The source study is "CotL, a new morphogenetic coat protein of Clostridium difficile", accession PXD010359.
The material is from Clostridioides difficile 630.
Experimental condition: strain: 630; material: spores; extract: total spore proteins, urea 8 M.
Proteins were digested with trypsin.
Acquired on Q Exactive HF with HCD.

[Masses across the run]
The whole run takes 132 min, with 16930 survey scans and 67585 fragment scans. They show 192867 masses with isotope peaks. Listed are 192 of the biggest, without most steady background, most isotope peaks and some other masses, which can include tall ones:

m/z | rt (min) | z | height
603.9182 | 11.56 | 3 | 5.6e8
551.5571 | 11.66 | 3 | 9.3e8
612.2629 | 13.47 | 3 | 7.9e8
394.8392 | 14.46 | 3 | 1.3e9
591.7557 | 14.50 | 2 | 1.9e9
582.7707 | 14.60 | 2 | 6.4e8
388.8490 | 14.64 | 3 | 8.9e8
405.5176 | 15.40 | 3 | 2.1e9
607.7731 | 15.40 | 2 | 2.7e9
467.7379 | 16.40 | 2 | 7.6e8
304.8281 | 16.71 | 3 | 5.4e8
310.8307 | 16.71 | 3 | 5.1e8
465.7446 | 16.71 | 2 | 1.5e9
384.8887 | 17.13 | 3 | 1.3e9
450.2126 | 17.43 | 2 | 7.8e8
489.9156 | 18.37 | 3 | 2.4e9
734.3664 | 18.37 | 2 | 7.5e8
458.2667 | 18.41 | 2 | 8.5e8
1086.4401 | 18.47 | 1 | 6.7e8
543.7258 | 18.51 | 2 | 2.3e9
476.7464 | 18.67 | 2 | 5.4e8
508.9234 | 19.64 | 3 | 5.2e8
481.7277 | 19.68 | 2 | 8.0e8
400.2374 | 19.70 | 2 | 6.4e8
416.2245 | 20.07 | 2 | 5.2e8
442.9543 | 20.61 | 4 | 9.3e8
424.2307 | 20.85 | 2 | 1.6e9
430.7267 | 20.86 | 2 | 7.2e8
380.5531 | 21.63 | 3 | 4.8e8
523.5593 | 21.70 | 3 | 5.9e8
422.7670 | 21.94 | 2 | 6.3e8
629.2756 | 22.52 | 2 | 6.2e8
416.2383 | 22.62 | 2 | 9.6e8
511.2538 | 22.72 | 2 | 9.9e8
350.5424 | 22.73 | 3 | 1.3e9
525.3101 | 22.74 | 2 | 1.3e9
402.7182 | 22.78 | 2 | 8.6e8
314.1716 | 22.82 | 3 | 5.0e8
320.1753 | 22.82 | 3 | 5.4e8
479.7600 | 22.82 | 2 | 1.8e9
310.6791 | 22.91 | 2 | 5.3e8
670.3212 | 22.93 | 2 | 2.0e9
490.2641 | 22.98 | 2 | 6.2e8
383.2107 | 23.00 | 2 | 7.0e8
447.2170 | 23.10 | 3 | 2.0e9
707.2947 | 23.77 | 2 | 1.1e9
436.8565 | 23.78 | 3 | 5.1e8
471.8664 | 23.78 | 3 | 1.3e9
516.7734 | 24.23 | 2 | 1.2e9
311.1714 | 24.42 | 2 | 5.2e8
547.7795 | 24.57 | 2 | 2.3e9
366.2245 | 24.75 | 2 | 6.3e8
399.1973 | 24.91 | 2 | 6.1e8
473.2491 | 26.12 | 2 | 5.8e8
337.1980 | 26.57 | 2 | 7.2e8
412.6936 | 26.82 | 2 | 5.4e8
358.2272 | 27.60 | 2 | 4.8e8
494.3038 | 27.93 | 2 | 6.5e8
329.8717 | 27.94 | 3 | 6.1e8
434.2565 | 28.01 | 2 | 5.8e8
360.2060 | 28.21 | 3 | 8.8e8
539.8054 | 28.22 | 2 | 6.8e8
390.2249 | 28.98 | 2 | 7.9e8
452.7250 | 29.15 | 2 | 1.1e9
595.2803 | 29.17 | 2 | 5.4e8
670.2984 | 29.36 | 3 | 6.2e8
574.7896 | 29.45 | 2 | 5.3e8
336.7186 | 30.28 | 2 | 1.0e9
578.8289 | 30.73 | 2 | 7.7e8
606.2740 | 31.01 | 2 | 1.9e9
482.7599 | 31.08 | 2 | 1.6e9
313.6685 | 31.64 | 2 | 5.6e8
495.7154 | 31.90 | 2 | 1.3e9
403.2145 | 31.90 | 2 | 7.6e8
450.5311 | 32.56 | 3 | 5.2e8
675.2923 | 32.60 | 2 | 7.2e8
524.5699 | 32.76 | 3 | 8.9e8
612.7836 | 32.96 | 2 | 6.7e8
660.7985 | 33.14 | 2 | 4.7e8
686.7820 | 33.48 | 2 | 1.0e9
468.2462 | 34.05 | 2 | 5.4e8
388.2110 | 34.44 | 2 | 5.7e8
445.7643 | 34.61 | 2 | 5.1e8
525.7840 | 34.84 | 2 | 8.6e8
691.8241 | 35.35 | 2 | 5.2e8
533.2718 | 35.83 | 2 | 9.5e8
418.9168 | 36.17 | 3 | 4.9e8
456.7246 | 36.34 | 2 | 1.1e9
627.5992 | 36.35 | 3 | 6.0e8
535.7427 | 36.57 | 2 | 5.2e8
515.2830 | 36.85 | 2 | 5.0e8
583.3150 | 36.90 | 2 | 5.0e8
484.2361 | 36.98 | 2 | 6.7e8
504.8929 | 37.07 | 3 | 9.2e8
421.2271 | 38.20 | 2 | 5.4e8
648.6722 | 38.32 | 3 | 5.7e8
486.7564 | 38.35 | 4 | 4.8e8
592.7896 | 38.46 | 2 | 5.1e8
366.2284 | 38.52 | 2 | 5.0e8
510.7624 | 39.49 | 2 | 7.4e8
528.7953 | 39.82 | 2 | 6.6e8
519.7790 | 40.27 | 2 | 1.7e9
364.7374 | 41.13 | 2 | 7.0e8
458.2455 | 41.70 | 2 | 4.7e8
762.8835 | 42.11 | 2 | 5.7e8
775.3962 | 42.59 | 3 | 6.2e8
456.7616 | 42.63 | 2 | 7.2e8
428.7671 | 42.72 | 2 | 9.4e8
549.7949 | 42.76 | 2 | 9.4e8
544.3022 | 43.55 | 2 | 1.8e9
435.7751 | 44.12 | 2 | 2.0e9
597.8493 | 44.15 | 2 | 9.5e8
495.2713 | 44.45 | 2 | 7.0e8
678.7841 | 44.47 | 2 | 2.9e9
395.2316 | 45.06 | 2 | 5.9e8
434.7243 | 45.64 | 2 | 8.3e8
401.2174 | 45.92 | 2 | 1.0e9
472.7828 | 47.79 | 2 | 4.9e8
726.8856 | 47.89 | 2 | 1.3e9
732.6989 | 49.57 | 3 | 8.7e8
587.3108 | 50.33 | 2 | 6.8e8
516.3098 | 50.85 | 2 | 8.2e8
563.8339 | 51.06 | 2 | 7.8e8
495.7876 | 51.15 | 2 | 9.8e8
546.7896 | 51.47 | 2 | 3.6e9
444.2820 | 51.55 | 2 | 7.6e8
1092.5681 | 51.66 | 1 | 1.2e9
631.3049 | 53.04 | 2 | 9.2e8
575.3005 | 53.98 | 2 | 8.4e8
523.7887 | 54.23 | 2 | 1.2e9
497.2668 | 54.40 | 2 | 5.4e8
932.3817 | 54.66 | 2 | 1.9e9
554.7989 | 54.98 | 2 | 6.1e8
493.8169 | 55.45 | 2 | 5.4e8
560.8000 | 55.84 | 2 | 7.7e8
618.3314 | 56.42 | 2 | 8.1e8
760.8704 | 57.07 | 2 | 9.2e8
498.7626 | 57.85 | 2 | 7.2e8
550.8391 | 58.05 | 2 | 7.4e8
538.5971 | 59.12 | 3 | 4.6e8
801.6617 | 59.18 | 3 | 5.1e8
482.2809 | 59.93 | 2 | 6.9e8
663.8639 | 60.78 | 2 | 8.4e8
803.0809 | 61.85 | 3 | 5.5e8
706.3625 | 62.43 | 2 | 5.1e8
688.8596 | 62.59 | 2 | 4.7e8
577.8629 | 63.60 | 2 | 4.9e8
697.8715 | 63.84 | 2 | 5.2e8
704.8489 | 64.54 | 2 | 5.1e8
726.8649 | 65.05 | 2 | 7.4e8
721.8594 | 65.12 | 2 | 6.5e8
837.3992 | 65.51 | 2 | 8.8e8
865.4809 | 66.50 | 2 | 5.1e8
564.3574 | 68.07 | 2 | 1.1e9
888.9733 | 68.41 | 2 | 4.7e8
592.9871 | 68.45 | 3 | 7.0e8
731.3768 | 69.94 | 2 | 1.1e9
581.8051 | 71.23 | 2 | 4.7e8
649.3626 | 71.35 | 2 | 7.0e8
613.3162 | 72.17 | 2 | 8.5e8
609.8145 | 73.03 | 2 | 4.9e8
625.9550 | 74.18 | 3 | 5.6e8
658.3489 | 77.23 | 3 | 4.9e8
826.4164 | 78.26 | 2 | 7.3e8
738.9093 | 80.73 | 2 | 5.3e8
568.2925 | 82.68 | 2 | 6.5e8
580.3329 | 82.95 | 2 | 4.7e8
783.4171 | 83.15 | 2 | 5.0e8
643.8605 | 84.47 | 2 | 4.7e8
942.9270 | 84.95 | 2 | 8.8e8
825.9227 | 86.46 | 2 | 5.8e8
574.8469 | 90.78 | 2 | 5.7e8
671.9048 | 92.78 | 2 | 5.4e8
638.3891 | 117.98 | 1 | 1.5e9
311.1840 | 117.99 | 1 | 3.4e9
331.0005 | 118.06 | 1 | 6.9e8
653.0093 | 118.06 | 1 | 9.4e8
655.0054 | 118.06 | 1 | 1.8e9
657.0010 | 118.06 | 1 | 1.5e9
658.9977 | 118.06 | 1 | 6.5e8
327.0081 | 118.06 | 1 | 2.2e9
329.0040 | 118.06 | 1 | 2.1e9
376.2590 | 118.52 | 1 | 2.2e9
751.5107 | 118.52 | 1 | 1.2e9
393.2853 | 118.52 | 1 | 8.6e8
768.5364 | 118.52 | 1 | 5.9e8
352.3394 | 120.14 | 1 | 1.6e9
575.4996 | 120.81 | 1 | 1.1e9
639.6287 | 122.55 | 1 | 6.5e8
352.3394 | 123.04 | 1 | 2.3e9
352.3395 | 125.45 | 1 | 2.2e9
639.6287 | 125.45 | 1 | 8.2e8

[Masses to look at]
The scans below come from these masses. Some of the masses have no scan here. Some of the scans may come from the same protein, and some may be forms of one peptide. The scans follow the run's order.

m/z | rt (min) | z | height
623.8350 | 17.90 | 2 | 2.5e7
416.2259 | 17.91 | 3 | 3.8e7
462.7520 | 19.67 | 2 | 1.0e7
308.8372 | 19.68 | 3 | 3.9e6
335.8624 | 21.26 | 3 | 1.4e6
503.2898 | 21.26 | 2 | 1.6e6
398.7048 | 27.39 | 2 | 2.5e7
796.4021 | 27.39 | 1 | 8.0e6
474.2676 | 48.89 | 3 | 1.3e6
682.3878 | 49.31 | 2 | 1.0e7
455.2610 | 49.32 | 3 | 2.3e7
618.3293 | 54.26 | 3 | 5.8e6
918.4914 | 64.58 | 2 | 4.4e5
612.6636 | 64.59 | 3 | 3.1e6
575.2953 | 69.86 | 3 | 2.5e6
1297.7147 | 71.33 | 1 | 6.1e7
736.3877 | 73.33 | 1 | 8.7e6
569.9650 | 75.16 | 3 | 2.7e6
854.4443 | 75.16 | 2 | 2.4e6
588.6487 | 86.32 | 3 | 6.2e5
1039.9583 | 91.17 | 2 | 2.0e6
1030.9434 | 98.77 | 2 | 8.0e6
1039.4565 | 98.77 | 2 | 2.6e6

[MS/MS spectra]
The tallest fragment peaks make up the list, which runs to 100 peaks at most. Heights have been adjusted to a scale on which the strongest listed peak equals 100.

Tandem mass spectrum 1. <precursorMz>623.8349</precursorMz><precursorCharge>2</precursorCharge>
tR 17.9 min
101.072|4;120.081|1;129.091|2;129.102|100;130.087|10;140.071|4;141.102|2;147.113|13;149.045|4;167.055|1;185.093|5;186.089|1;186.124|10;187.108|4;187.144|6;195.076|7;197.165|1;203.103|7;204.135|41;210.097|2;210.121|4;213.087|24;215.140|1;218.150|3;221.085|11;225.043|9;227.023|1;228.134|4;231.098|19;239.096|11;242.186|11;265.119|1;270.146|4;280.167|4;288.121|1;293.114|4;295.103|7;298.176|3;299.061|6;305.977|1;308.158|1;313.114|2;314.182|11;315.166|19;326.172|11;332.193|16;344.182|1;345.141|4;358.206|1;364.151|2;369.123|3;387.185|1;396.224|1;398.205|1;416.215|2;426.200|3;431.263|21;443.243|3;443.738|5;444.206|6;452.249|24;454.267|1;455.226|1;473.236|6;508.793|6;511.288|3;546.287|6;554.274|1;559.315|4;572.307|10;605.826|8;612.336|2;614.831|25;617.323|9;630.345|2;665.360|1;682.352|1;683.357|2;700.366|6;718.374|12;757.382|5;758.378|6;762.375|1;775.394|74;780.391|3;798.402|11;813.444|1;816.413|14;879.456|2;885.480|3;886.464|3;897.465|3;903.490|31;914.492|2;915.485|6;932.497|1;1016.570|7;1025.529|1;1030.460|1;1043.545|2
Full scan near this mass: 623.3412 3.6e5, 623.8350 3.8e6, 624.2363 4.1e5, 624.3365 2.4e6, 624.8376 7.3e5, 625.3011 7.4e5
Ion assignments: y1 at 147.11; y2 at 204.14; y3 at 332.19; y4 at 431.26; y5 at 546.29; y6 at 617.32; y7 at 718.37; y8 at 775.39; y9 at 903.49; y9 2+ at 452.25; y10 at 1016.57; y10 2+ at 508.79; y11 2+ at 559.32; b2 at 231.10; b3 at 344.18; b6 at 630.35; b8 at 816.41; b9 at 915.49; b10 at 1043.55; y1-H2O at 129.10; y1-NH3 at 130.09; y2-H2O at 186.12; y2-NH3 at 187.11; y3-H2O at 314.18; y3-NH3 at 315.17; y7-H2O at 700.37; y8-H2O at 757.38; y9-H2O at 885.48; y9-NH3 at 886.46; y9-H2O 2+ at 443.24; y9-NH3 2+ at 443.74; b2-H2O at 213.09; b3-H2O at 326.17; b4-H2O at 454.27; b5-H2O at 511.29; b6-H2O at 612.34; b8-H2O at 798.40; b9-H2O at 897.47; b10-H2O at 1025.53; a2 at 203.10; prec-H2O 2+ at 614.83; int(QG) at 186.09; int(TI-CO) at 187.14; int(TI) at 215.14; int(VQ) at 228.13; int(IK) at 242.19; int(TAD) at 288.12; int(GTAD) at 345.14; int(KGTA) at 358.21; int(TADV) at 387.19; imm Q at 101.07
Best match: ETIKGTADVQGK
Estimated probability: 0.99
Protein: Elongation factor G (EF-G) (fusA1, Q18CA6)

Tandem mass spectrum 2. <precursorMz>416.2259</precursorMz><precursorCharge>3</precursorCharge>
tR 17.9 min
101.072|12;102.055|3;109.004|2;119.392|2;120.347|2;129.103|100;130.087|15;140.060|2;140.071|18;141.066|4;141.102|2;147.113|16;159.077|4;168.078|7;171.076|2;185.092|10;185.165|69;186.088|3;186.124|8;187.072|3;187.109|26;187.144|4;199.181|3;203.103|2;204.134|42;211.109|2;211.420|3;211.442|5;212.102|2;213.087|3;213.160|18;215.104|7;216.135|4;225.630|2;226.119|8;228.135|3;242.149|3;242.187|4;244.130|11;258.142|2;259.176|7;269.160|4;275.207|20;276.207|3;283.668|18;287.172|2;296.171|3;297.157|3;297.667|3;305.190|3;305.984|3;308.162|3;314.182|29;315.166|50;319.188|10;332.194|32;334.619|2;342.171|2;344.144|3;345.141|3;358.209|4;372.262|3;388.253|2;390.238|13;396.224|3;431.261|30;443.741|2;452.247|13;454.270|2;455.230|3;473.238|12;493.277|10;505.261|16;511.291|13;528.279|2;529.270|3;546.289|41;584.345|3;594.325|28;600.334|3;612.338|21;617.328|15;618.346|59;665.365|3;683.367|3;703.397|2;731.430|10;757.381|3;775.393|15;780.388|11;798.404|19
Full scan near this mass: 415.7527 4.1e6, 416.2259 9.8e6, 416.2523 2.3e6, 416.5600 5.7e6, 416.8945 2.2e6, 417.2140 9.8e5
Same neutral mass as scan 1, in a different charge state and at about the same time. The peaks in common include scan 1's y1, y2, y3, y4, y5, y6, y8 and y9 2+.
Ion assignments: y1 at 147.11; y2 at 204.13; y3 at 332.19; y4 at 431.26; y4 2+ at 216.14; y5 at 546.29; y6 at 617.33; y8 at 775.39; y9 2+ at 452.25; y1-H2O at 129.10; y1-NH3 at 130.09; y2-H2O at 186.12; y2-NH3 at 187.11; y3-H2O at 314.18; y3-NH3 at 315.17; y5-H2O at 528.28; y5-NH3 at 529.27; y8-H2O at 757.38; y9-NH3 2+ at 443.74; b2-H2O at 213.09; b4-H2O at 454.27; b5-H2O at 511.29; b6-H2O at 612.34; b7-H2O at 683.37; b8-H2O at 798.40; a1 at 102.06; a2 at 203.10; int(KGT-H2O) at 269.16; int(KGT) at 287.17; int(GTAD) at 345.14; int(KGTA) at 358.21; imm Q at 101.07
Best match: ETIKGTADVQGK
Estimated probability: 0.99
Protein: Elongation factor G (EF-G) (fusA1, Q18CA6)

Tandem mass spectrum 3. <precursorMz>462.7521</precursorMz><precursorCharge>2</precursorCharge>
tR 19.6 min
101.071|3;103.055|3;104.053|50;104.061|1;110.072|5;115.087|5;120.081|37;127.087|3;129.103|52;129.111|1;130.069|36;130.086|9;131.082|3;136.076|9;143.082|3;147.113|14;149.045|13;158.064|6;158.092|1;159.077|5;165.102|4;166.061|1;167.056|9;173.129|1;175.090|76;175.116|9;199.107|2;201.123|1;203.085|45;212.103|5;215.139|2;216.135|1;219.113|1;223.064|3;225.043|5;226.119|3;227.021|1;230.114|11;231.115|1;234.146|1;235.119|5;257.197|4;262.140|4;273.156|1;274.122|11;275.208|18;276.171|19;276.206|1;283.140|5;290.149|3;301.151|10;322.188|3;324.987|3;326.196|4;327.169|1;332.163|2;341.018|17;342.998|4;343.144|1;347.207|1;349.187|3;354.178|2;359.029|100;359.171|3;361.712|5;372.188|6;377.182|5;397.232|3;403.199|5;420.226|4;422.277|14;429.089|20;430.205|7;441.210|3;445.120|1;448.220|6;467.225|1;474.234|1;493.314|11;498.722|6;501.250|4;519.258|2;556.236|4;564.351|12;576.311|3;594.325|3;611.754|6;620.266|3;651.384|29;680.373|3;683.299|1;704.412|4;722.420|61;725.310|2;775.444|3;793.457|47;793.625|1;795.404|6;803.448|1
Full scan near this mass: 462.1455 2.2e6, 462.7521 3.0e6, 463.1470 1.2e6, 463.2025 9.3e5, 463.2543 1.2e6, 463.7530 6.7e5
Ion assignments: y1 at 147.11; y2 at 275.21; y3 at 422.28; y4 at 493.31; y5 at 564.35; y6 at 651.38; y6 2+ at 326.20; y7 at 722.42; y7 2+ at 361.71; y8 at 793.46; y8 2+ at 397.23; b2 at 203.09; b3 at 274.12; y1-H2O at 129.10; y1-NH3 at 130.09; y2-H2O at 257.20; y7-H2O at 704.41; y8-H2O at 775.44; b4-H2O at 343.14; a2 at 175.09; int(AA-CO) at 115.09; int(AS-CO) at 131.08; int(AA) at 143.08; int(AS) at 159.08; int(AAS-H2O) at 212.10; int(AF) at 219.11; int(AAS) at 230.11; int(FK) at 276.17; int(AAF) at 290.15; int(AASA) at 301.15; int(AFK) at 347.21; int(SAAF) at 377.18; imm M at 104.05; imm F at 120.08
Best match: MAASAAFKK
Estimated probability: 0.99
Protein: Elongation factor G (EF-G) (fusA1, Q18CA6)

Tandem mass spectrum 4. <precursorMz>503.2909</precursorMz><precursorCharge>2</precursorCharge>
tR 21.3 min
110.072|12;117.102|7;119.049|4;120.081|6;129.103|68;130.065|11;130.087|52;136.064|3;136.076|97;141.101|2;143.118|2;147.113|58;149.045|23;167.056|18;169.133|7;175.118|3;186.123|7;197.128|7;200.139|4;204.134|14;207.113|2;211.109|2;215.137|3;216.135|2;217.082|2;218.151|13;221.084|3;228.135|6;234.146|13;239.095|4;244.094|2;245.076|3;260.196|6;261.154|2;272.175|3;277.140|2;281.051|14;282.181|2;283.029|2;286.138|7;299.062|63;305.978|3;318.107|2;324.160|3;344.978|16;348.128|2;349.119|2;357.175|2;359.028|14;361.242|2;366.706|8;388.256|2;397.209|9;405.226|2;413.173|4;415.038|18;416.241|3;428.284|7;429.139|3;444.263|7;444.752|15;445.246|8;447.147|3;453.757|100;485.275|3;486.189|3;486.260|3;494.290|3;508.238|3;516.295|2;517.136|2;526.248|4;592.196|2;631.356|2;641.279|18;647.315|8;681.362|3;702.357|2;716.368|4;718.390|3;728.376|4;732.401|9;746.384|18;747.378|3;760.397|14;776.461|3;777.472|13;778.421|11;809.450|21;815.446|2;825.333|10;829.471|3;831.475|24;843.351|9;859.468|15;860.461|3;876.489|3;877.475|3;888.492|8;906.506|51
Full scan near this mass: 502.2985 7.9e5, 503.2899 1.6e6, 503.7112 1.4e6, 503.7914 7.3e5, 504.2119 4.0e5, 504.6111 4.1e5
Ion assignments: y1 at 147.11; y2 at 260.20; y3 at 361.24; y6 at 809.45; y6 2+ at 405.23; y7 at 906.51; y7 2+ at 453.76; b2 at 197.13; b4 at 516.30; b6 at 746.38; b7 at 859.47; y1-H2O at 129.10; y1-NH3 at 130.09; y7-H2O at 888.49; y7-H2O 2+ at 444.75; y7-NH3 2+ at 445.25; b6-H2O at 728.38; a2 at 169.13; a6 at 718.39; a7 at 831.48; prec-H2O 2+ at 494.29; int(TI) at 215.14; int(PYRET) at 647.32; int(PYRETI) at 760.40; imm Y at 136.08
Best match: VPYRETIK
Estimated probability: 0.99
Protein: Elongation factor G (EF-G) (fusA1, Q18CA6)

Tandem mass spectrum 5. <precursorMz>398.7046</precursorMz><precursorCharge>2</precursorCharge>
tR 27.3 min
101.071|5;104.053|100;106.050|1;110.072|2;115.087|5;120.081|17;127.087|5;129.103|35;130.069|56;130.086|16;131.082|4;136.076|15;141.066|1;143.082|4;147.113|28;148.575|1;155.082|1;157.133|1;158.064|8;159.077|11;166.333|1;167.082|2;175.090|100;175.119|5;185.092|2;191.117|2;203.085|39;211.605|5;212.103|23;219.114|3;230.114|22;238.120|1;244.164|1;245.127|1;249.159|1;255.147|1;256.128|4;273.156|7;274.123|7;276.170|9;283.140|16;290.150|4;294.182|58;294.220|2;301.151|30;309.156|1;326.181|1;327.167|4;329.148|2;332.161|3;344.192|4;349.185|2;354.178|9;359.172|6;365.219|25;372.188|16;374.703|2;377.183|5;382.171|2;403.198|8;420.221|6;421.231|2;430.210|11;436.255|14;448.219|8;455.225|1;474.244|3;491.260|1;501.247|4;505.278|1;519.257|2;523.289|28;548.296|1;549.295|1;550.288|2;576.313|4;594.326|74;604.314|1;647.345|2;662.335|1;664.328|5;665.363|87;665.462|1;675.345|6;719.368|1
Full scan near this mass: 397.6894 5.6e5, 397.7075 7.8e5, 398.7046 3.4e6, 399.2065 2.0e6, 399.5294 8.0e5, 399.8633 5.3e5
Compared with scan 3, the neutral mass is about 128.09 Da lighter. Shared peaks include scan 3's b2, b3 and y1. Shifted by that mass: scan 3's y3 to 294.18 (y2 here), y4 to 365.22 (y3 here), y5 to 436.26 (y4 here), y6 to 523.29 (y5 here), y7 to 594.33 (y6 here).
Ion assignments: y1 at 147.11; y2 at 294.18; y3 at 365.22; y4 at 436.26; y5 at 523.29; y6 at 594.33; y7 at 665.36; b2 at 203.09; b3 at 274.12; y1-H2O at 129.10; y1-NH3 at 130.09; y2-H2O at 276.17; y5-H2O at 505.28; y6-H2O at 576.31; a2 at 175.09; int(AA-CO) at 115.09; int(AS-CO) at 131.08; int(AS-H2O) at 141.07; int(AA) at 143.08; int(AS) at 159.08; int(AF-CO) at 191.12; int(AAS-H2O) at 212.10; int(AF) at 219.11; int(AAS) at 230.11; int(AAF) at 290.15; int(AASA) at 301.15; int(SAAF) at 377.18; imm M at 104.05; imm F at 120.08
Best match: MAASAAFK
Estimated probability: 0.99
Protein: Elongation factor G (EF-G) (fusA1, Q18CA6)

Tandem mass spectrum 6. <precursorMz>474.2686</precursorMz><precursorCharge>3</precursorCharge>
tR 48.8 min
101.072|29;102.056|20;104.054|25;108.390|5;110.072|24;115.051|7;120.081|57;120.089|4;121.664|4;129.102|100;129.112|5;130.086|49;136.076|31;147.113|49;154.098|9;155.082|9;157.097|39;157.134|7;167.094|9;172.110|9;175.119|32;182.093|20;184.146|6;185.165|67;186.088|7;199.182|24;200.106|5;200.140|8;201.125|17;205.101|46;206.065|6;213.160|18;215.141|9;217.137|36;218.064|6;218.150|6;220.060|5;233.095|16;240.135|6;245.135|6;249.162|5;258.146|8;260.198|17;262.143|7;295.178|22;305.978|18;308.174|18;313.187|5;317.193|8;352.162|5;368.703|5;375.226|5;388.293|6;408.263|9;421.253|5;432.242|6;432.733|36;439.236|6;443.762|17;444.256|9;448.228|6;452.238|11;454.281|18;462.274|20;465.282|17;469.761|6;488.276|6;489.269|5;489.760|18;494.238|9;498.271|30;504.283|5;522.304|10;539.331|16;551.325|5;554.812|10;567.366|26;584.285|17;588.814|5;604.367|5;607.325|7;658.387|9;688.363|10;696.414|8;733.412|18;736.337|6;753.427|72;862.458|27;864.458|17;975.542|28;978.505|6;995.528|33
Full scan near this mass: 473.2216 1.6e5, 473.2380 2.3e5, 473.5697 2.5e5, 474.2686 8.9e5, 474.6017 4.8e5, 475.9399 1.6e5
Ion assignments: y1 at 147.11; y2 at 260.20; y3 at 454.28; y4 at 567.37; y5 at 696.41; y6 at 753.43; y8 2+ at 469.76; y9 at 995.53; y9 2+ at 498.27; y10 2+ at 554.81; b2 at 200.11; b3 at 313.19; y1-H2O at 129.10; y1-NH3 at 130.09; y6-NH3 2+ at 368.70; y7-NH3 at 864.46; y7-H2O 2+ at 432.24; y7-NH3 2+ at 432.73; y9-NH3 at 978.51; y9-H2O 2+ at 489.27; y9-NH3 2+ at 489.76; b2-H2O at 182.09; b3-H2O at 295.18; b4-H2O at 408.26; b5-H2O at 465.28; b6-H2O at 522.30; a1 at 101.07; a2 at 172.11; int(GELH[Carbamidomethyl]) at 494.24; imm E at 102.06; imm H at 110.07
Best match: QALLGGQGELH[Carbamidomethyl]IK
Estimated probability: 0.90
Protein: Elongation factor G (EF-G) (fusA1, Q18CA6)

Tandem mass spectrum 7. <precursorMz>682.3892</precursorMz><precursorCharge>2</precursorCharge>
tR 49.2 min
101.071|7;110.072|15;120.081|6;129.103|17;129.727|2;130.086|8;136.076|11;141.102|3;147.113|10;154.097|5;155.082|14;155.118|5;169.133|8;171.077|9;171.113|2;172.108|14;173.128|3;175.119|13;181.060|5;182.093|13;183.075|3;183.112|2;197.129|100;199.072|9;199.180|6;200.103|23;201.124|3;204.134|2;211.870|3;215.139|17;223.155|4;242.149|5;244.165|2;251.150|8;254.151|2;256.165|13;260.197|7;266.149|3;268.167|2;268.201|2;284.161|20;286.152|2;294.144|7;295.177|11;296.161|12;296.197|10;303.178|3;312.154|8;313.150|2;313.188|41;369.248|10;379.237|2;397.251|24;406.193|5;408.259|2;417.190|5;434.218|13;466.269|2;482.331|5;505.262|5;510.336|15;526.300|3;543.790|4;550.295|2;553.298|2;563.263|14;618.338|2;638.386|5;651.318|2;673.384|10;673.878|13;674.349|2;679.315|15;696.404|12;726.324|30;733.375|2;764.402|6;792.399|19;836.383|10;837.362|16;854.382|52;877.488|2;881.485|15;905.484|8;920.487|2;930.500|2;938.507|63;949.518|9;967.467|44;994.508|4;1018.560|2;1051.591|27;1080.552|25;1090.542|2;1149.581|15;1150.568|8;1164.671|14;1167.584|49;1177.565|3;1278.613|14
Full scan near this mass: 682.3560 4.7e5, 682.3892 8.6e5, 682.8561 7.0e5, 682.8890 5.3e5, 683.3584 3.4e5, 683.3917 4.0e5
Against scan 6, this peptide measures about 57.02 Da lighter. Recurring here: that scan's b2, b3, y1 and y2. Moved by the same mass, divided by the ion's charge: scan 6's y4 to 510.34, y6 to 696.40, y9 to 938.51, y10 2+ to 526.30.
Ion assignments: y1 at 147.11; y2 at 260.20; y4 at 510.34; y6 at 696.40; y8 at 881.49; y9 at 938.51; y10 at 1051.59; y10 2+ at 526.30; y11 at 1164.67; b2 at 200.10; b3 at 313.19; y1-H2O at 129.10; y1-NH3 at 130.09; y9-H2O at 920.49; b2-H2O at 182.09; b2-NH3 at 183.08; b3-H2O at 295.18; b3-NH3 at 296.16; b4-H2O at 408.26; b5-NH3 at 466.27; b10-H2O at 949.52; b11-H2O 2+ at 543.79; a1 at 101.07; a2 at 172.11; prec-H2O 2+ at 673.38; prec-NH3 2+ at 673.88; imm H at 110.07
Best match: QALLGGQGELHIK
Estimated probability: 0.99
Protein: Elongation factor G (EF-G) (fusA1, Q18CA6)

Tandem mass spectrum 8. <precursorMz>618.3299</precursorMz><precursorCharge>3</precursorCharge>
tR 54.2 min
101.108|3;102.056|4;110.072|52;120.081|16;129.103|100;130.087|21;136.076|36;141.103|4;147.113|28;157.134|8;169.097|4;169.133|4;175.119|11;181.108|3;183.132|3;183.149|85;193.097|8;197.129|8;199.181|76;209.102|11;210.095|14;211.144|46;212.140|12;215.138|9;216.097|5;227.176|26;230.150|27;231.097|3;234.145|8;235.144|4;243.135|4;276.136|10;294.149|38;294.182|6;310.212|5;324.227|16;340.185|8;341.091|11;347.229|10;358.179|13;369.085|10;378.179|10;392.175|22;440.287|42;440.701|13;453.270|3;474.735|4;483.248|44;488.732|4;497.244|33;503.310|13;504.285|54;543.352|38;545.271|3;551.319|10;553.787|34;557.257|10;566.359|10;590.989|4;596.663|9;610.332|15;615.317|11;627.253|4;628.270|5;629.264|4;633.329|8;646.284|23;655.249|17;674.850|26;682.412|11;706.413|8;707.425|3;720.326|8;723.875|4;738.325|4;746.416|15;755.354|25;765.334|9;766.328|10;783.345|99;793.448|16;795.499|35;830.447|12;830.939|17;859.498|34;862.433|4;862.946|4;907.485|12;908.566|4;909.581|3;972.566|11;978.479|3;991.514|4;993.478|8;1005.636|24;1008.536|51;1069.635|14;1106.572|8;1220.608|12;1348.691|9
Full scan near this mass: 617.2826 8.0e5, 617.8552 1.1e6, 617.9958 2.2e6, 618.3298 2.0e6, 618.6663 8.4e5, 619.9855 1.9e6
Ion assignments: y1 at 147.11; y2 at 294.15; y4 at 504.29; y5 at 633.33; y6 at 746.42; y7 at 859.50; y8 at 972.57; y9 at 1069.64; y15 2+ at 862.43; b6 at 646.28; b7 at 783.35; b7 2+ at 392.18; b8 2+ at 440.70; b9 at 993.48; b9 2+ at 497.24; b10 at 1106.57; b10 2+ at 553.79; b11 2+ at 610.33; b12 at 1348.69; b12 2+ at 674.85; y1-H2O at 129.10; y1-NH3 at 130.09; y2-CH4SO at 230.15; y2-H2O at 276.14; y4-CH4SO at 440.29; y5-H2O at 615.32; y6-CH4SO at 682.41; y7-CH4SO at 795.50; y9-CH4SO at 1005.64; y15-CH4SO 2+ at 830.45; b2-NH3 at 169.10; b6-H2O at 628.27; b6-NH3 at 629.26; b7-H2O at 765.33; b7-NH3 at 766.33; b9-NH3 2+ at 488.73; b10-NH3 2+ at 545.27; a1 at 101.11; a7 at 755.35; prec-CH4SO 3+ at 596.66; int(PIL) at 324.23; int(LEP) at 340.19; int(PIM[Oxidation]) at 358.18; int(LLEP) at 453.27; int(PILLE) at 566.36; imm E at 102.06; imm H at 110.07
Best match: KGMEEAHPILLEPIM[Oxidation]K selected as M+1
Estimated probability: 0.99
Protein: Elongation factor G (EF-G) (fusA1, Q18CA6)

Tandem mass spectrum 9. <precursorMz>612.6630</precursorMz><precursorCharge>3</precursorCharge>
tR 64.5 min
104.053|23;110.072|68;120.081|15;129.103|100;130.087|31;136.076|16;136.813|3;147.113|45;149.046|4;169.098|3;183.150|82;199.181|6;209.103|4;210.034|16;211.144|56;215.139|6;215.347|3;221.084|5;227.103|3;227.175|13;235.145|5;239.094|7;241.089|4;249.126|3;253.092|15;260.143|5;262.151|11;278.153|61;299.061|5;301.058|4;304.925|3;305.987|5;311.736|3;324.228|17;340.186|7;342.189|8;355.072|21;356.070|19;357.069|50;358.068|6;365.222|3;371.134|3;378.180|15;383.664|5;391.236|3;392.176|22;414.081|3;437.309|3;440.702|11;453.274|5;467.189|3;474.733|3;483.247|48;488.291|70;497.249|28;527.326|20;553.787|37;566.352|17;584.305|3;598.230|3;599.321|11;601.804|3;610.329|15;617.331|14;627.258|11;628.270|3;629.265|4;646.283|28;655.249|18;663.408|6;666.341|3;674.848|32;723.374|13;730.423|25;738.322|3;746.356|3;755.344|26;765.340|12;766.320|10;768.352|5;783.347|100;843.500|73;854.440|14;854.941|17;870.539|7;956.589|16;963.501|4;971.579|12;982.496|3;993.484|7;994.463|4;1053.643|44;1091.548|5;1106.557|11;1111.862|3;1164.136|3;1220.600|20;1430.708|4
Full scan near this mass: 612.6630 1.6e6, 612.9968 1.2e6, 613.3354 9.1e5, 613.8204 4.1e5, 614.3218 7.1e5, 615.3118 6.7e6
Ion assignments: y1 at 147.11; y2 at 278.15; y3 at 391.24; y4 at 488.29; y5 at 617.33; y6 at 730.42; y7 at 843.50; y8 at 956.59; y9 at 1053.64; y9 2+ at 527.33; y15 2+ at 854.44; b6 at 646.28; b7 at 783.35; b7 2+ at 392.18; b8 2+ at 440.70; b9 at 993.48; b9 2+ at 497.25; b10 at 1106.56; b10 2+ at 553.79; b11 2+ at 610.33; b12 2+ at 674.85; b13 2+ at 723.37; y1-H2O at 129.10; y1-NH3 at 130.09; y2-H2O at 260.14; y5-H2O at 599.32; b2-NH3 at 169.10; b6-H2O at 628.27; b6-NH3 at 629.27; b7-H2O at 765.34; b7-NH3 at 766.32; b7-NH3 2+ at 383.66; b11-NH3 2+ at 601.80; b12-NH3 2+ at 666.34; int(PI-CO) at 183.15; int(IL-CO) at 199.18; int(AH) at 209.10; int(PI) at 211.14; int(EP) at 227.10; int(IL) at 227.18; int(PIL) at 324.23; int(LEP) at 340.19; int(PILL) at 437.31; int(LLEP) at 453.27; int(EEAH) at 467.19; int(PILLE) at 566.35; int(PILLEP) at 663.41; imm M at 104.05; imm H at 110.07; y15 2+ iso1 at 854.94
Best match: KGMEEAHPILLEPIMK
Estimated probability: 0.99
Protein: Elongation factor G (EF-G) (fusA1, Q18CA6)

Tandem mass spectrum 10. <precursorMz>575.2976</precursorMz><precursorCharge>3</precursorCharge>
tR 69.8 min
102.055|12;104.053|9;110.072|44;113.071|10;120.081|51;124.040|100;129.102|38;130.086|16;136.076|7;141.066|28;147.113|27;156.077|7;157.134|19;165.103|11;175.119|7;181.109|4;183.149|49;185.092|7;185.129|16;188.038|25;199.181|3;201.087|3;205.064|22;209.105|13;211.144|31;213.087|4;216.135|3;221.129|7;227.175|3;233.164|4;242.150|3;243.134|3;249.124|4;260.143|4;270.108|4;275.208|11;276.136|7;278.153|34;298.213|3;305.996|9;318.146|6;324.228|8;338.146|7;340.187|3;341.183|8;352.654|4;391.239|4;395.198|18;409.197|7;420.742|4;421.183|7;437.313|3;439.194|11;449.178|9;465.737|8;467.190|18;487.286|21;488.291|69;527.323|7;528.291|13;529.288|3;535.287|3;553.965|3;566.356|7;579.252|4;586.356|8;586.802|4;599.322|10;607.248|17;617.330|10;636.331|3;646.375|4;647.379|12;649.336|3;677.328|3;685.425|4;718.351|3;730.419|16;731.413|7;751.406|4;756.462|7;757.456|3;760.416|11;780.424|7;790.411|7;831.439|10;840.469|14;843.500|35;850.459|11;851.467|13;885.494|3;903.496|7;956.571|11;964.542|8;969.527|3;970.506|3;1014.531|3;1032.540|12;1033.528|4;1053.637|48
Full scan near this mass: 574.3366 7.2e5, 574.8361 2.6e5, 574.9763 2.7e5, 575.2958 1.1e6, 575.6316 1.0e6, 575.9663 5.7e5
Relative to scan 9, the neutral mass is about 112.10 Da lighter. Recurring here: that scan's y2, y3, y4, y5, y6, y7, y9 and y9 2+.
Ion assignments: y1 at 147.11; y2 at 278.15; y3 at 391.24; y4 at 488.29; y5 at 617.33; y6 at 730.42; y7 at 843.50; y9 at 1053.64; y9 2+ at 527.32; y13 2+ at 760.42; b2 at 205.06; y1-H2O at 129.10; y1-NH3 at 130.09; y2-H2O at 260.14; y5-H2O at 599.32; y13-H2O 2+ at 751.41; b2-CH4SO at 141.07; b3-CH4SO at 270.11; b6-CH4SO at 607.25; prec-CH4SO 3+ at 553.97; int(PIL) at 324.23; int(EAH) at 338.15; int(LEP) at 340.19; int(PILL) at 437.31; int(EEAH) at 467.19; int(PILLE) at 566.36; imm E at 102.06; imm M at 104.05; imm H at 110.07
Best match: GM[Oxidation]EEAHPILLEPIMK
Estimated probability: 0.99
Protein: Elongation factor G (EF-G) (fusA1, Q18CA6)
Further peaks fit a co-eluting peptide: FQTFIEAEAVVPDKK (3+), giving y2 at 275.21; b2 at 276.14; y4 at 487.29; y5 at 586.36; y6 at 685.43; y7 at 756.46

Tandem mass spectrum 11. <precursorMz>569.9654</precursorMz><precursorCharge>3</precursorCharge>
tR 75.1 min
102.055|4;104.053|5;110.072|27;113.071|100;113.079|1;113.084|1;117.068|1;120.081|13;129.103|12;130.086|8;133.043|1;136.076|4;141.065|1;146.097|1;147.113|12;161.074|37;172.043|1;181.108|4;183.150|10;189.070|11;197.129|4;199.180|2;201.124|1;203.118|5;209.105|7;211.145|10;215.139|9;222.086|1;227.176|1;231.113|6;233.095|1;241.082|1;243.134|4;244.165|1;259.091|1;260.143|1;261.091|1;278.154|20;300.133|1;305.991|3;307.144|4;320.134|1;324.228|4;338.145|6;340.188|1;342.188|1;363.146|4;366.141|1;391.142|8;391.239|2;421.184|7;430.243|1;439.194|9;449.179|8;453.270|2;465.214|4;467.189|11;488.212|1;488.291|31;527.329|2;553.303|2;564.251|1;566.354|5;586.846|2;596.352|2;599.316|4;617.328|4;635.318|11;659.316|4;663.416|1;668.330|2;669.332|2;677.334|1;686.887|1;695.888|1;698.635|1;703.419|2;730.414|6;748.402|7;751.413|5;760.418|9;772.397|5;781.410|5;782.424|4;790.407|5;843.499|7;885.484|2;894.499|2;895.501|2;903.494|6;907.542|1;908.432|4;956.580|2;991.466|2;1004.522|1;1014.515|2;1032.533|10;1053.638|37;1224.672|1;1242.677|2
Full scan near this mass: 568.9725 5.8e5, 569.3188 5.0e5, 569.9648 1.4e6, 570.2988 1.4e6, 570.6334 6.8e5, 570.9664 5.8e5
Relative to scan 10, this peptide measures about 16.00 Da lighter. Recurring here: scan 10's y3, y4, y5, y6, y7, y9, y9 2+ and y13 2+. Moved by the same mass: that scan's b2 to 189.07.
Ion assignments: y1 at 147.11; y2 at 278.15; y3 at 391.24; y4 at 488.29; y5 at 617.33; y6 at 730.41; y7 at 843.50; y8 at 956.58; y9 at 1053.64; y9 2+ at 527.33; y12 2+ at 695.89; y13 2+ at 760.42; b2 at 189.07; y1-H2O at 129.10; y1-NH3 at 130.09; y2-H2O at 260.14; y5-H2O at 599.32; y10-H2O 2+ at 586.85; y12-H2O 2+ at 686.89; y13-H2O 2+ at 751.41; b14-H2O 2+ at 772.40; a2 at 161.07; int(EAH-H2O) at 320.13; int(PIL) at 324.23; int(EAH) at 338.15; int(LEP) at 340.19; int(PIM) at 342.19; int(LLEP) at 453.27; int(EEAH) at 467.19; int(PILLE) at 566.35; imm E at 102.06; imm M at 104.05; imm H at 110.07
Best match: GMEEAHPILLEPIMK
Estimated probability: 0.99
Protein: Elongation factor G (EF-G) (fusA1, Q18CA6)

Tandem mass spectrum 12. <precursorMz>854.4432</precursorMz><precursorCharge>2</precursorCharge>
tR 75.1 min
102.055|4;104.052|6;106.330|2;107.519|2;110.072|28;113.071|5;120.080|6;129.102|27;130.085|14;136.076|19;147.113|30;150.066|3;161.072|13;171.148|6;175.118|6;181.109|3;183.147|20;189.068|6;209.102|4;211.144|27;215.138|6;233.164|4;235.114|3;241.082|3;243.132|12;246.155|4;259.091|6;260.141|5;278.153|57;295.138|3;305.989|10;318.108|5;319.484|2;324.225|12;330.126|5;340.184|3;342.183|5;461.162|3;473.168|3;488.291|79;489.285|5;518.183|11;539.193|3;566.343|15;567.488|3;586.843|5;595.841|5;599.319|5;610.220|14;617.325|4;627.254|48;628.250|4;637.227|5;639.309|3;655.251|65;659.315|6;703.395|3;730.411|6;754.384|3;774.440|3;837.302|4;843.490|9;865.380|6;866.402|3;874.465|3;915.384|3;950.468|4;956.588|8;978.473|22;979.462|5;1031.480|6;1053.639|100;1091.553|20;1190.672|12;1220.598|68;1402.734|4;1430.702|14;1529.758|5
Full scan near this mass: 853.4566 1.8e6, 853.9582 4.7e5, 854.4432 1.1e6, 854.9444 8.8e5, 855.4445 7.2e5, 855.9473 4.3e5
Same neutral mass as scan 11, at another charge and at about the same time. Recurring here: scan 11's y1, y2, y4, y5, y6, y7, y8 and y9.
Ion assignments: y1 at 147.11; y2 at 278.15; y4 at 488.29; y5 at 617.33; y6 at 730.41; y7 at 843.49; y8 at 956.59; y9 at 1053.64; y10 2+ at 595.84; b2 at 189.07; b3 at 318.11; b5 at 518.18; b6 at 655.25; b8 at 865.38; b9 at 978.47; b10 at 1091.55; b11 at 1220.60; y1-H2O at 129.10; y1-NH3 at 130.09; y2-H2O at 260.14; y5-H2O at 599.32; y10-H2O 2+ at 586.84; b6-H2O at 637.23; a2 at 161.07; a6 at 627.25; a9 at 950.47; int(AH-CO) at 181.11; int(PI-CO) at 183.15; int(AH) at 209.10; int(PI) at 211.14; int(LE-CO) at 215.14; int(EE-H2O) at 241.08; int(LE) at 243.13; int(EE) at 259.09; int(PIL) at 324.23; int(EEA) at 330.13; int(LEP) at 340.18; int(PIM) at 342.18; imm E at 102.06; imm M at 104.05; imm H at 110.07
Best match: GMEEAHPILLEPIMK
Estimated probability: 0.99
Protein: Elongation factor G (EF-G) (fusA1, Q18CA6)

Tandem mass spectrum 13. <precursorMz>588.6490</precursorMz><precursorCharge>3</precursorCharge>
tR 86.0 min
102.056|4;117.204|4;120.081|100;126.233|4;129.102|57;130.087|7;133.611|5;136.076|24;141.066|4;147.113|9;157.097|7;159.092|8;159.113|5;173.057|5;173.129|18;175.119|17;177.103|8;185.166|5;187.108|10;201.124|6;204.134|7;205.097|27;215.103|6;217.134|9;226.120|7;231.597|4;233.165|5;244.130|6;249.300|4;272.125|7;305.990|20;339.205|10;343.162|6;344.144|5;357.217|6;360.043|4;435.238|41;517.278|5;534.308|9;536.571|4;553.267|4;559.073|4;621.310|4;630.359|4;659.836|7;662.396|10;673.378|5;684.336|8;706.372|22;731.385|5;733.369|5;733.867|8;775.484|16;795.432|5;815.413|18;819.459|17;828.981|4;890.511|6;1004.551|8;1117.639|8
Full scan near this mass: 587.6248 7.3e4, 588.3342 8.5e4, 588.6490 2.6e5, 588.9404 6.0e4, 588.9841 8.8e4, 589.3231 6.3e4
Ion assignments: y1 at 175.12; y3 at 435.24; y4 at 534.31; y5 at 662.40; y6 at 775.48; y7 at 890.51; y8 at 1004.55; y9 at 1117.64; y11 2+ at 673.38; b2 at 205.10; y4-NH3 at 517.28; a2 at 177.10; int(GV-CO) at 129.10; int(GV) at 157.10; int(VD-CO) at 187.11; int(VD) at 215.10; int(GVD) at 272.13; int(LND) at 343.16; int(DVE) at 344.14; int(DLK) at 357.22; imm E at 102.06; imm F at 120.08; imm Y at 136.08
Best match: FGVDVELNDLKVPYR
Estimated probability: 0.99
Protein: Elongation factor G (EF-G) (fusA1, Q18CA6)

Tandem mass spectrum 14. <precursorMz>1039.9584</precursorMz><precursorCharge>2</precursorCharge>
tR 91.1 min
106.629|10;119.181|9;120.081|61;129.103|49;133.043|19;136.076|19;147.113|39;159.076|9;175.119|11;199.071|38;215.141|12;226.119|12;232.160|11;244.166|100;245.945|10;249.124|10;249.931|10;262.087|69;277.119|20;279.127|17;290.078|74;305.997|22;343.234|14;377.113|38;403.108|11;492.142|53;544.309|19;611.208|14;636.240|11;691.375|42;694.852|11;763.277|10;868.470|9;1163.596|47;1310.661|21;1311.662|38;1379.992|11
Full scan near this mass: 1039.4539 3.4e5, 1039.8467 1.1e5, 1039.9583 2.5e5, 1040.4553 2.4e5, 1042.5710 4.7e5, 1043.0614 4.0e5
Ion assignments: y1 at 147.11; y2 at 244.17; y3 at 343.23; y6 at 544.31; y7 at 691.38; y11 at 1163.60; y12 at 1310.66; b2 at 290.08; b3 at 377.11; b4 at 492.14; y1-H2O at 129.10; a1 at 133.04; a2 at 262.09; int(FT) at 249.12; int(FE) at 277.12; imm F at 120.08; y12 iso1 at 1311.66
Best match: C[Carbamidomethyl]ESDFEFTEEIFGGSVPK selected as M+1
Estimated probability: 0.99
Protein: Elongation factor G (EF-G) (fusA1, Q18CA6)

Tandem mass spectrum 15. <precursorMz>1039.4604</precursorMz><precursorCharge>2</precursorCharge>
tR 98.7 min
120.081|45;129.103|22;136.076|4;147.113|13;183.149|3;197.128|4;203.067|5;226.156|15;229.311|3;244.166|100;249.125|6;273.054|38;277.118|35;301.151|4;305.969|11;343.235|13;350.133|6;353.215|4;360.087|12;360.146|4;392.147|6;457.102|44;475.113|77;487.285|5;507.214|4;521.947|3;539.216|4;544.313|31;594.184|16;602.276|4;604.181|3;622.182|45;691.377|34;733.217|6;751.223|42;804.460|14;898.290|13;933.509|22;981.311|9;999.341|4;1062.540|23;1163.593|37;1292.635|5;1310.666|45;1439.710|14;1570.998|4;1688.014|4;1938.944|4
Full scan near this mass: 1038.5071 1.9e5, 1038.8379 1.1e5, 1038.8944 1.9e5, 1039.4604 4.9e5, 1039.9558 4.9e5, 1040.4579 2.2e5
Ion assignments: y1 at 147.11; y2 at 244.17; y3 at 343.24; y5 at 487.29; y6 at 544.31; y7 at 691.38; y8 at 804.46; y9 at 933.51; y10 at 1062.54; y11 at 1163.59; y12 at 1310.67; y13 at 1439.71; y1-H2O at 129.10; y2-H2O at 226.16; int(VP) at 197.13; int(SD) at 203.07; int(FT) at 249.13; int(FE) at 277.12; int(GGSV) at 301.15; int(SDF) at 350.13; int(DFE) at 392.15; int(DFEF) at 539.22; imm F at 120.08
Best match: C[Carbamidomethyl]ESDFEFTEEIFGGSVPK
Estimated probability: 0.99
Protein: Elongation factor G (EF-G) (fusA1, Q18CA6)

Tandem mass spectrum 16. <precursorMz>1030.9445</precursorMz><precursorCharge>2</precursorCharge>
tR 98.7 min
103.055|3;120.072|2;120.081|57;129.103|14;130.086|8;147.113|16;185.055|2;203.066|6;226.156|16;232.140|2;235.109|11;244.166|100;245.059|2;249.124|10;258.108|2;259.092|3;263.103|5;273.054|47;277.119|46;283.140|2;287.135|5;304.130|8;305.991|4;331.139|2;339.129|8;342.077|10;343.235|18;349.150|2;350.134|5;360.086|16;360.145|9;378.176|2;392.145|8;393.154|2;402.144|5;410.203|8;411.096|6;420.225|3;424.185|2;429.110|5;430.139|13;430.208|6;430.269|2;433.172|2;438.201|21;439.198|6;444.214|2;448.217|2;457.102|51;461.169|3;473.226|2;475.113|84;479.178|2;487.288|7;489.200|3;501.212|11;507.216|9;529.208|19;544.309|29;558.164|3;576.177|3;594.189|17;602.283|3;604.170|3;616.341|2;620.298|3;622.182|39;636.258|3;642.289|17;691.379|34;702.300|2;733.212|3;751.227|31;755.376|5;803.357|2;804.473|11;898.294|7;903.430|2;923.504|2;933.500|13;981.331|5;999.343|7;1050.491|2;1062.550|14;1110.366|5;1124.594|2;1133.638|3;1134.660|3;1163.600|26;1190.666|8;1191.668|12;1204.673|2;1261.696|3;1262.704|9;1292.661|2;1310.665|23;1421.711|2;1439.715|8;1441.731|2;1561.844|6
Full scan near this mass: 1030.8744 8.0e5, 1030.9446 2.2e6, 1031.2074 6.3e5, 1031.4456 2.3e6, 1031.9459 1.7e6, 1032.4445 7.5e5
Relative to scan 15, this peptide measures about 17.03 Da lighter. Recurring here: that scan's y5, y6, y7, y9, y10, y11, y12 and y13.
Ion assignments: y1 at 147.11; y2 at 244.17; y3 at 343.24; y4 at 430.27; y5 at 487.29; y6 at 544.31; y7 at 691.38; y9 at 933.50; y10 at 1062.55; y11 at 1163.60; y12 at 1310.67; y13 at 1439.72; b2 at 273.05; b3 at 360.09; b4 at 475.11; b5 at 622.18; b6 at 751.23; b7 at 898.29; b8 at 999.34; y1-H2O at 129.10; y1-NH3 at 130.09; y2-H2O at 226.16; y12-H2O at 1292.66; y13-H2O at 1421.71; b3-H2O at 342.08; b4-H2O at 457.10; b5-H2O at 604.17; b6-H2O at 733.21; b8-H2O at 981.33; b9-H2O at 1110.37; a2 at 245.06; a5 at 594.19; int(SD-H2O) at 185.06; int(SD) at 203.07; int(DF-CO) at 235.11; int(FT) at 249.12; int(EE) at 259.09; int(DF) at 263.10; int(FE) at 277.12; int(FGGS) at 349.15; int(SDF) at 350.13; int(DFE) at 392.15; int(FEF) at 424.19; int(TEEI) at 473.23; int(ESDF) at 479.18; imm F at 120.08
Best match: C[Pyro-carbamidomethyl]ESDFEFTEEIFGGSVPK
Estimated probability: 0.75
Protein: Elongation factor G (EF-G) (fusA1, Q18CA6), if the peptide is right

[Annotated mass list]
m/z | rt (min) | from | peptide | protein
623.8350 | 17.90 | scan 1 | ETIKGTADVQGK | fusA1
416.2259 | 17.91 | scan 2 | ETIKGTADVQGK | fusA1
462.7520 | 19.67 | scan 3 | MAASAAFKK | fusA1
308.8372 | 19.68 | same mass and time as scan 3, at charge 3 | MAASAAFKK | fusA1
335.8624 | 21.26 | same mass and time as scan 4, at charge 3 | VPYRETIK | fusA1
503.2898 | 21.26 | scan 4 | VPYRETIK | fusA1
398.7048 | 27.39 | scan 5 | MAASAAFK | fusA1
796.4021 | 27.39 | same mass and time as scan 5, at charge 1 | MAASAAFK | fusA1
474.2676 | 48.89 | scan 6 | QALLGGQGELH[Carbamidomethyl]IK | fusA1
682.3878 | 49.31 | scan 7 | QALLGGQGELHIK | fusA1
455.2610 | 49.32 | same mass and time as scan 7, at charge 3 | QALLGGQGELHIK | fusA1
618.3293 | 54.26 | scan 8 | KGMEEAHPILLEPIM[Oxidation]K selected as M+1 | fusA1
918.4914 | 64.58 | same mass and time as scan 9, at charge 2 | KGMEEAHPILLEPIMK | fusA1
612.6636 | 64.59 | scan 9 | KGMEEAHPILLEPIMK | fusA1
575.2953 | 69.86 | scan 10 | GM[Oxidation]EEAHPILLEPIMK | fusA1
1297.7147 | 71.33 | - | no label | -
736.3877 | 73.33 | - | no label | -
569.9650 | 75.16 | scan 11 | GMEEAHPILLEPIMK | fusA1
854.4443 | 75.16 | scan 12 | GMEEAHPILLEPIMK | fusA1
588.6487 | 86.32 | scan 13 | FGVDVELNDLKVPYR | fusA1
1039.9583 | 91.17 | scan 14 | C[Carbamidomethyl]ESDFEFTEEIFGGSVPK selected as M+1 | fusA1
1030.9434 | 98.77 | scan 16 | C[Pyro-carbamidomethyl]ESDFEFTEEIFGGSVPK (uncertain) | fusA1, if the peptide is right
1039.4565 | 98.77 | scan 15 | C[Carbamidomethyl]ESDFEFTEEIFGGSVPK | fusA1

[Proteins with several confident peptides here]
- Scans 1, 2, 3, 4, 5, 6, 7, 8, 9, 10, 11, 12, 13, 14 and 15: 9 peptides of Elongation factor G (EF-G) (fusA1, Q18CA6). These scans cover residues 397-409, 419-445, 466-483 and 531-554 of its 642 residues. Scan 16 may belong here too.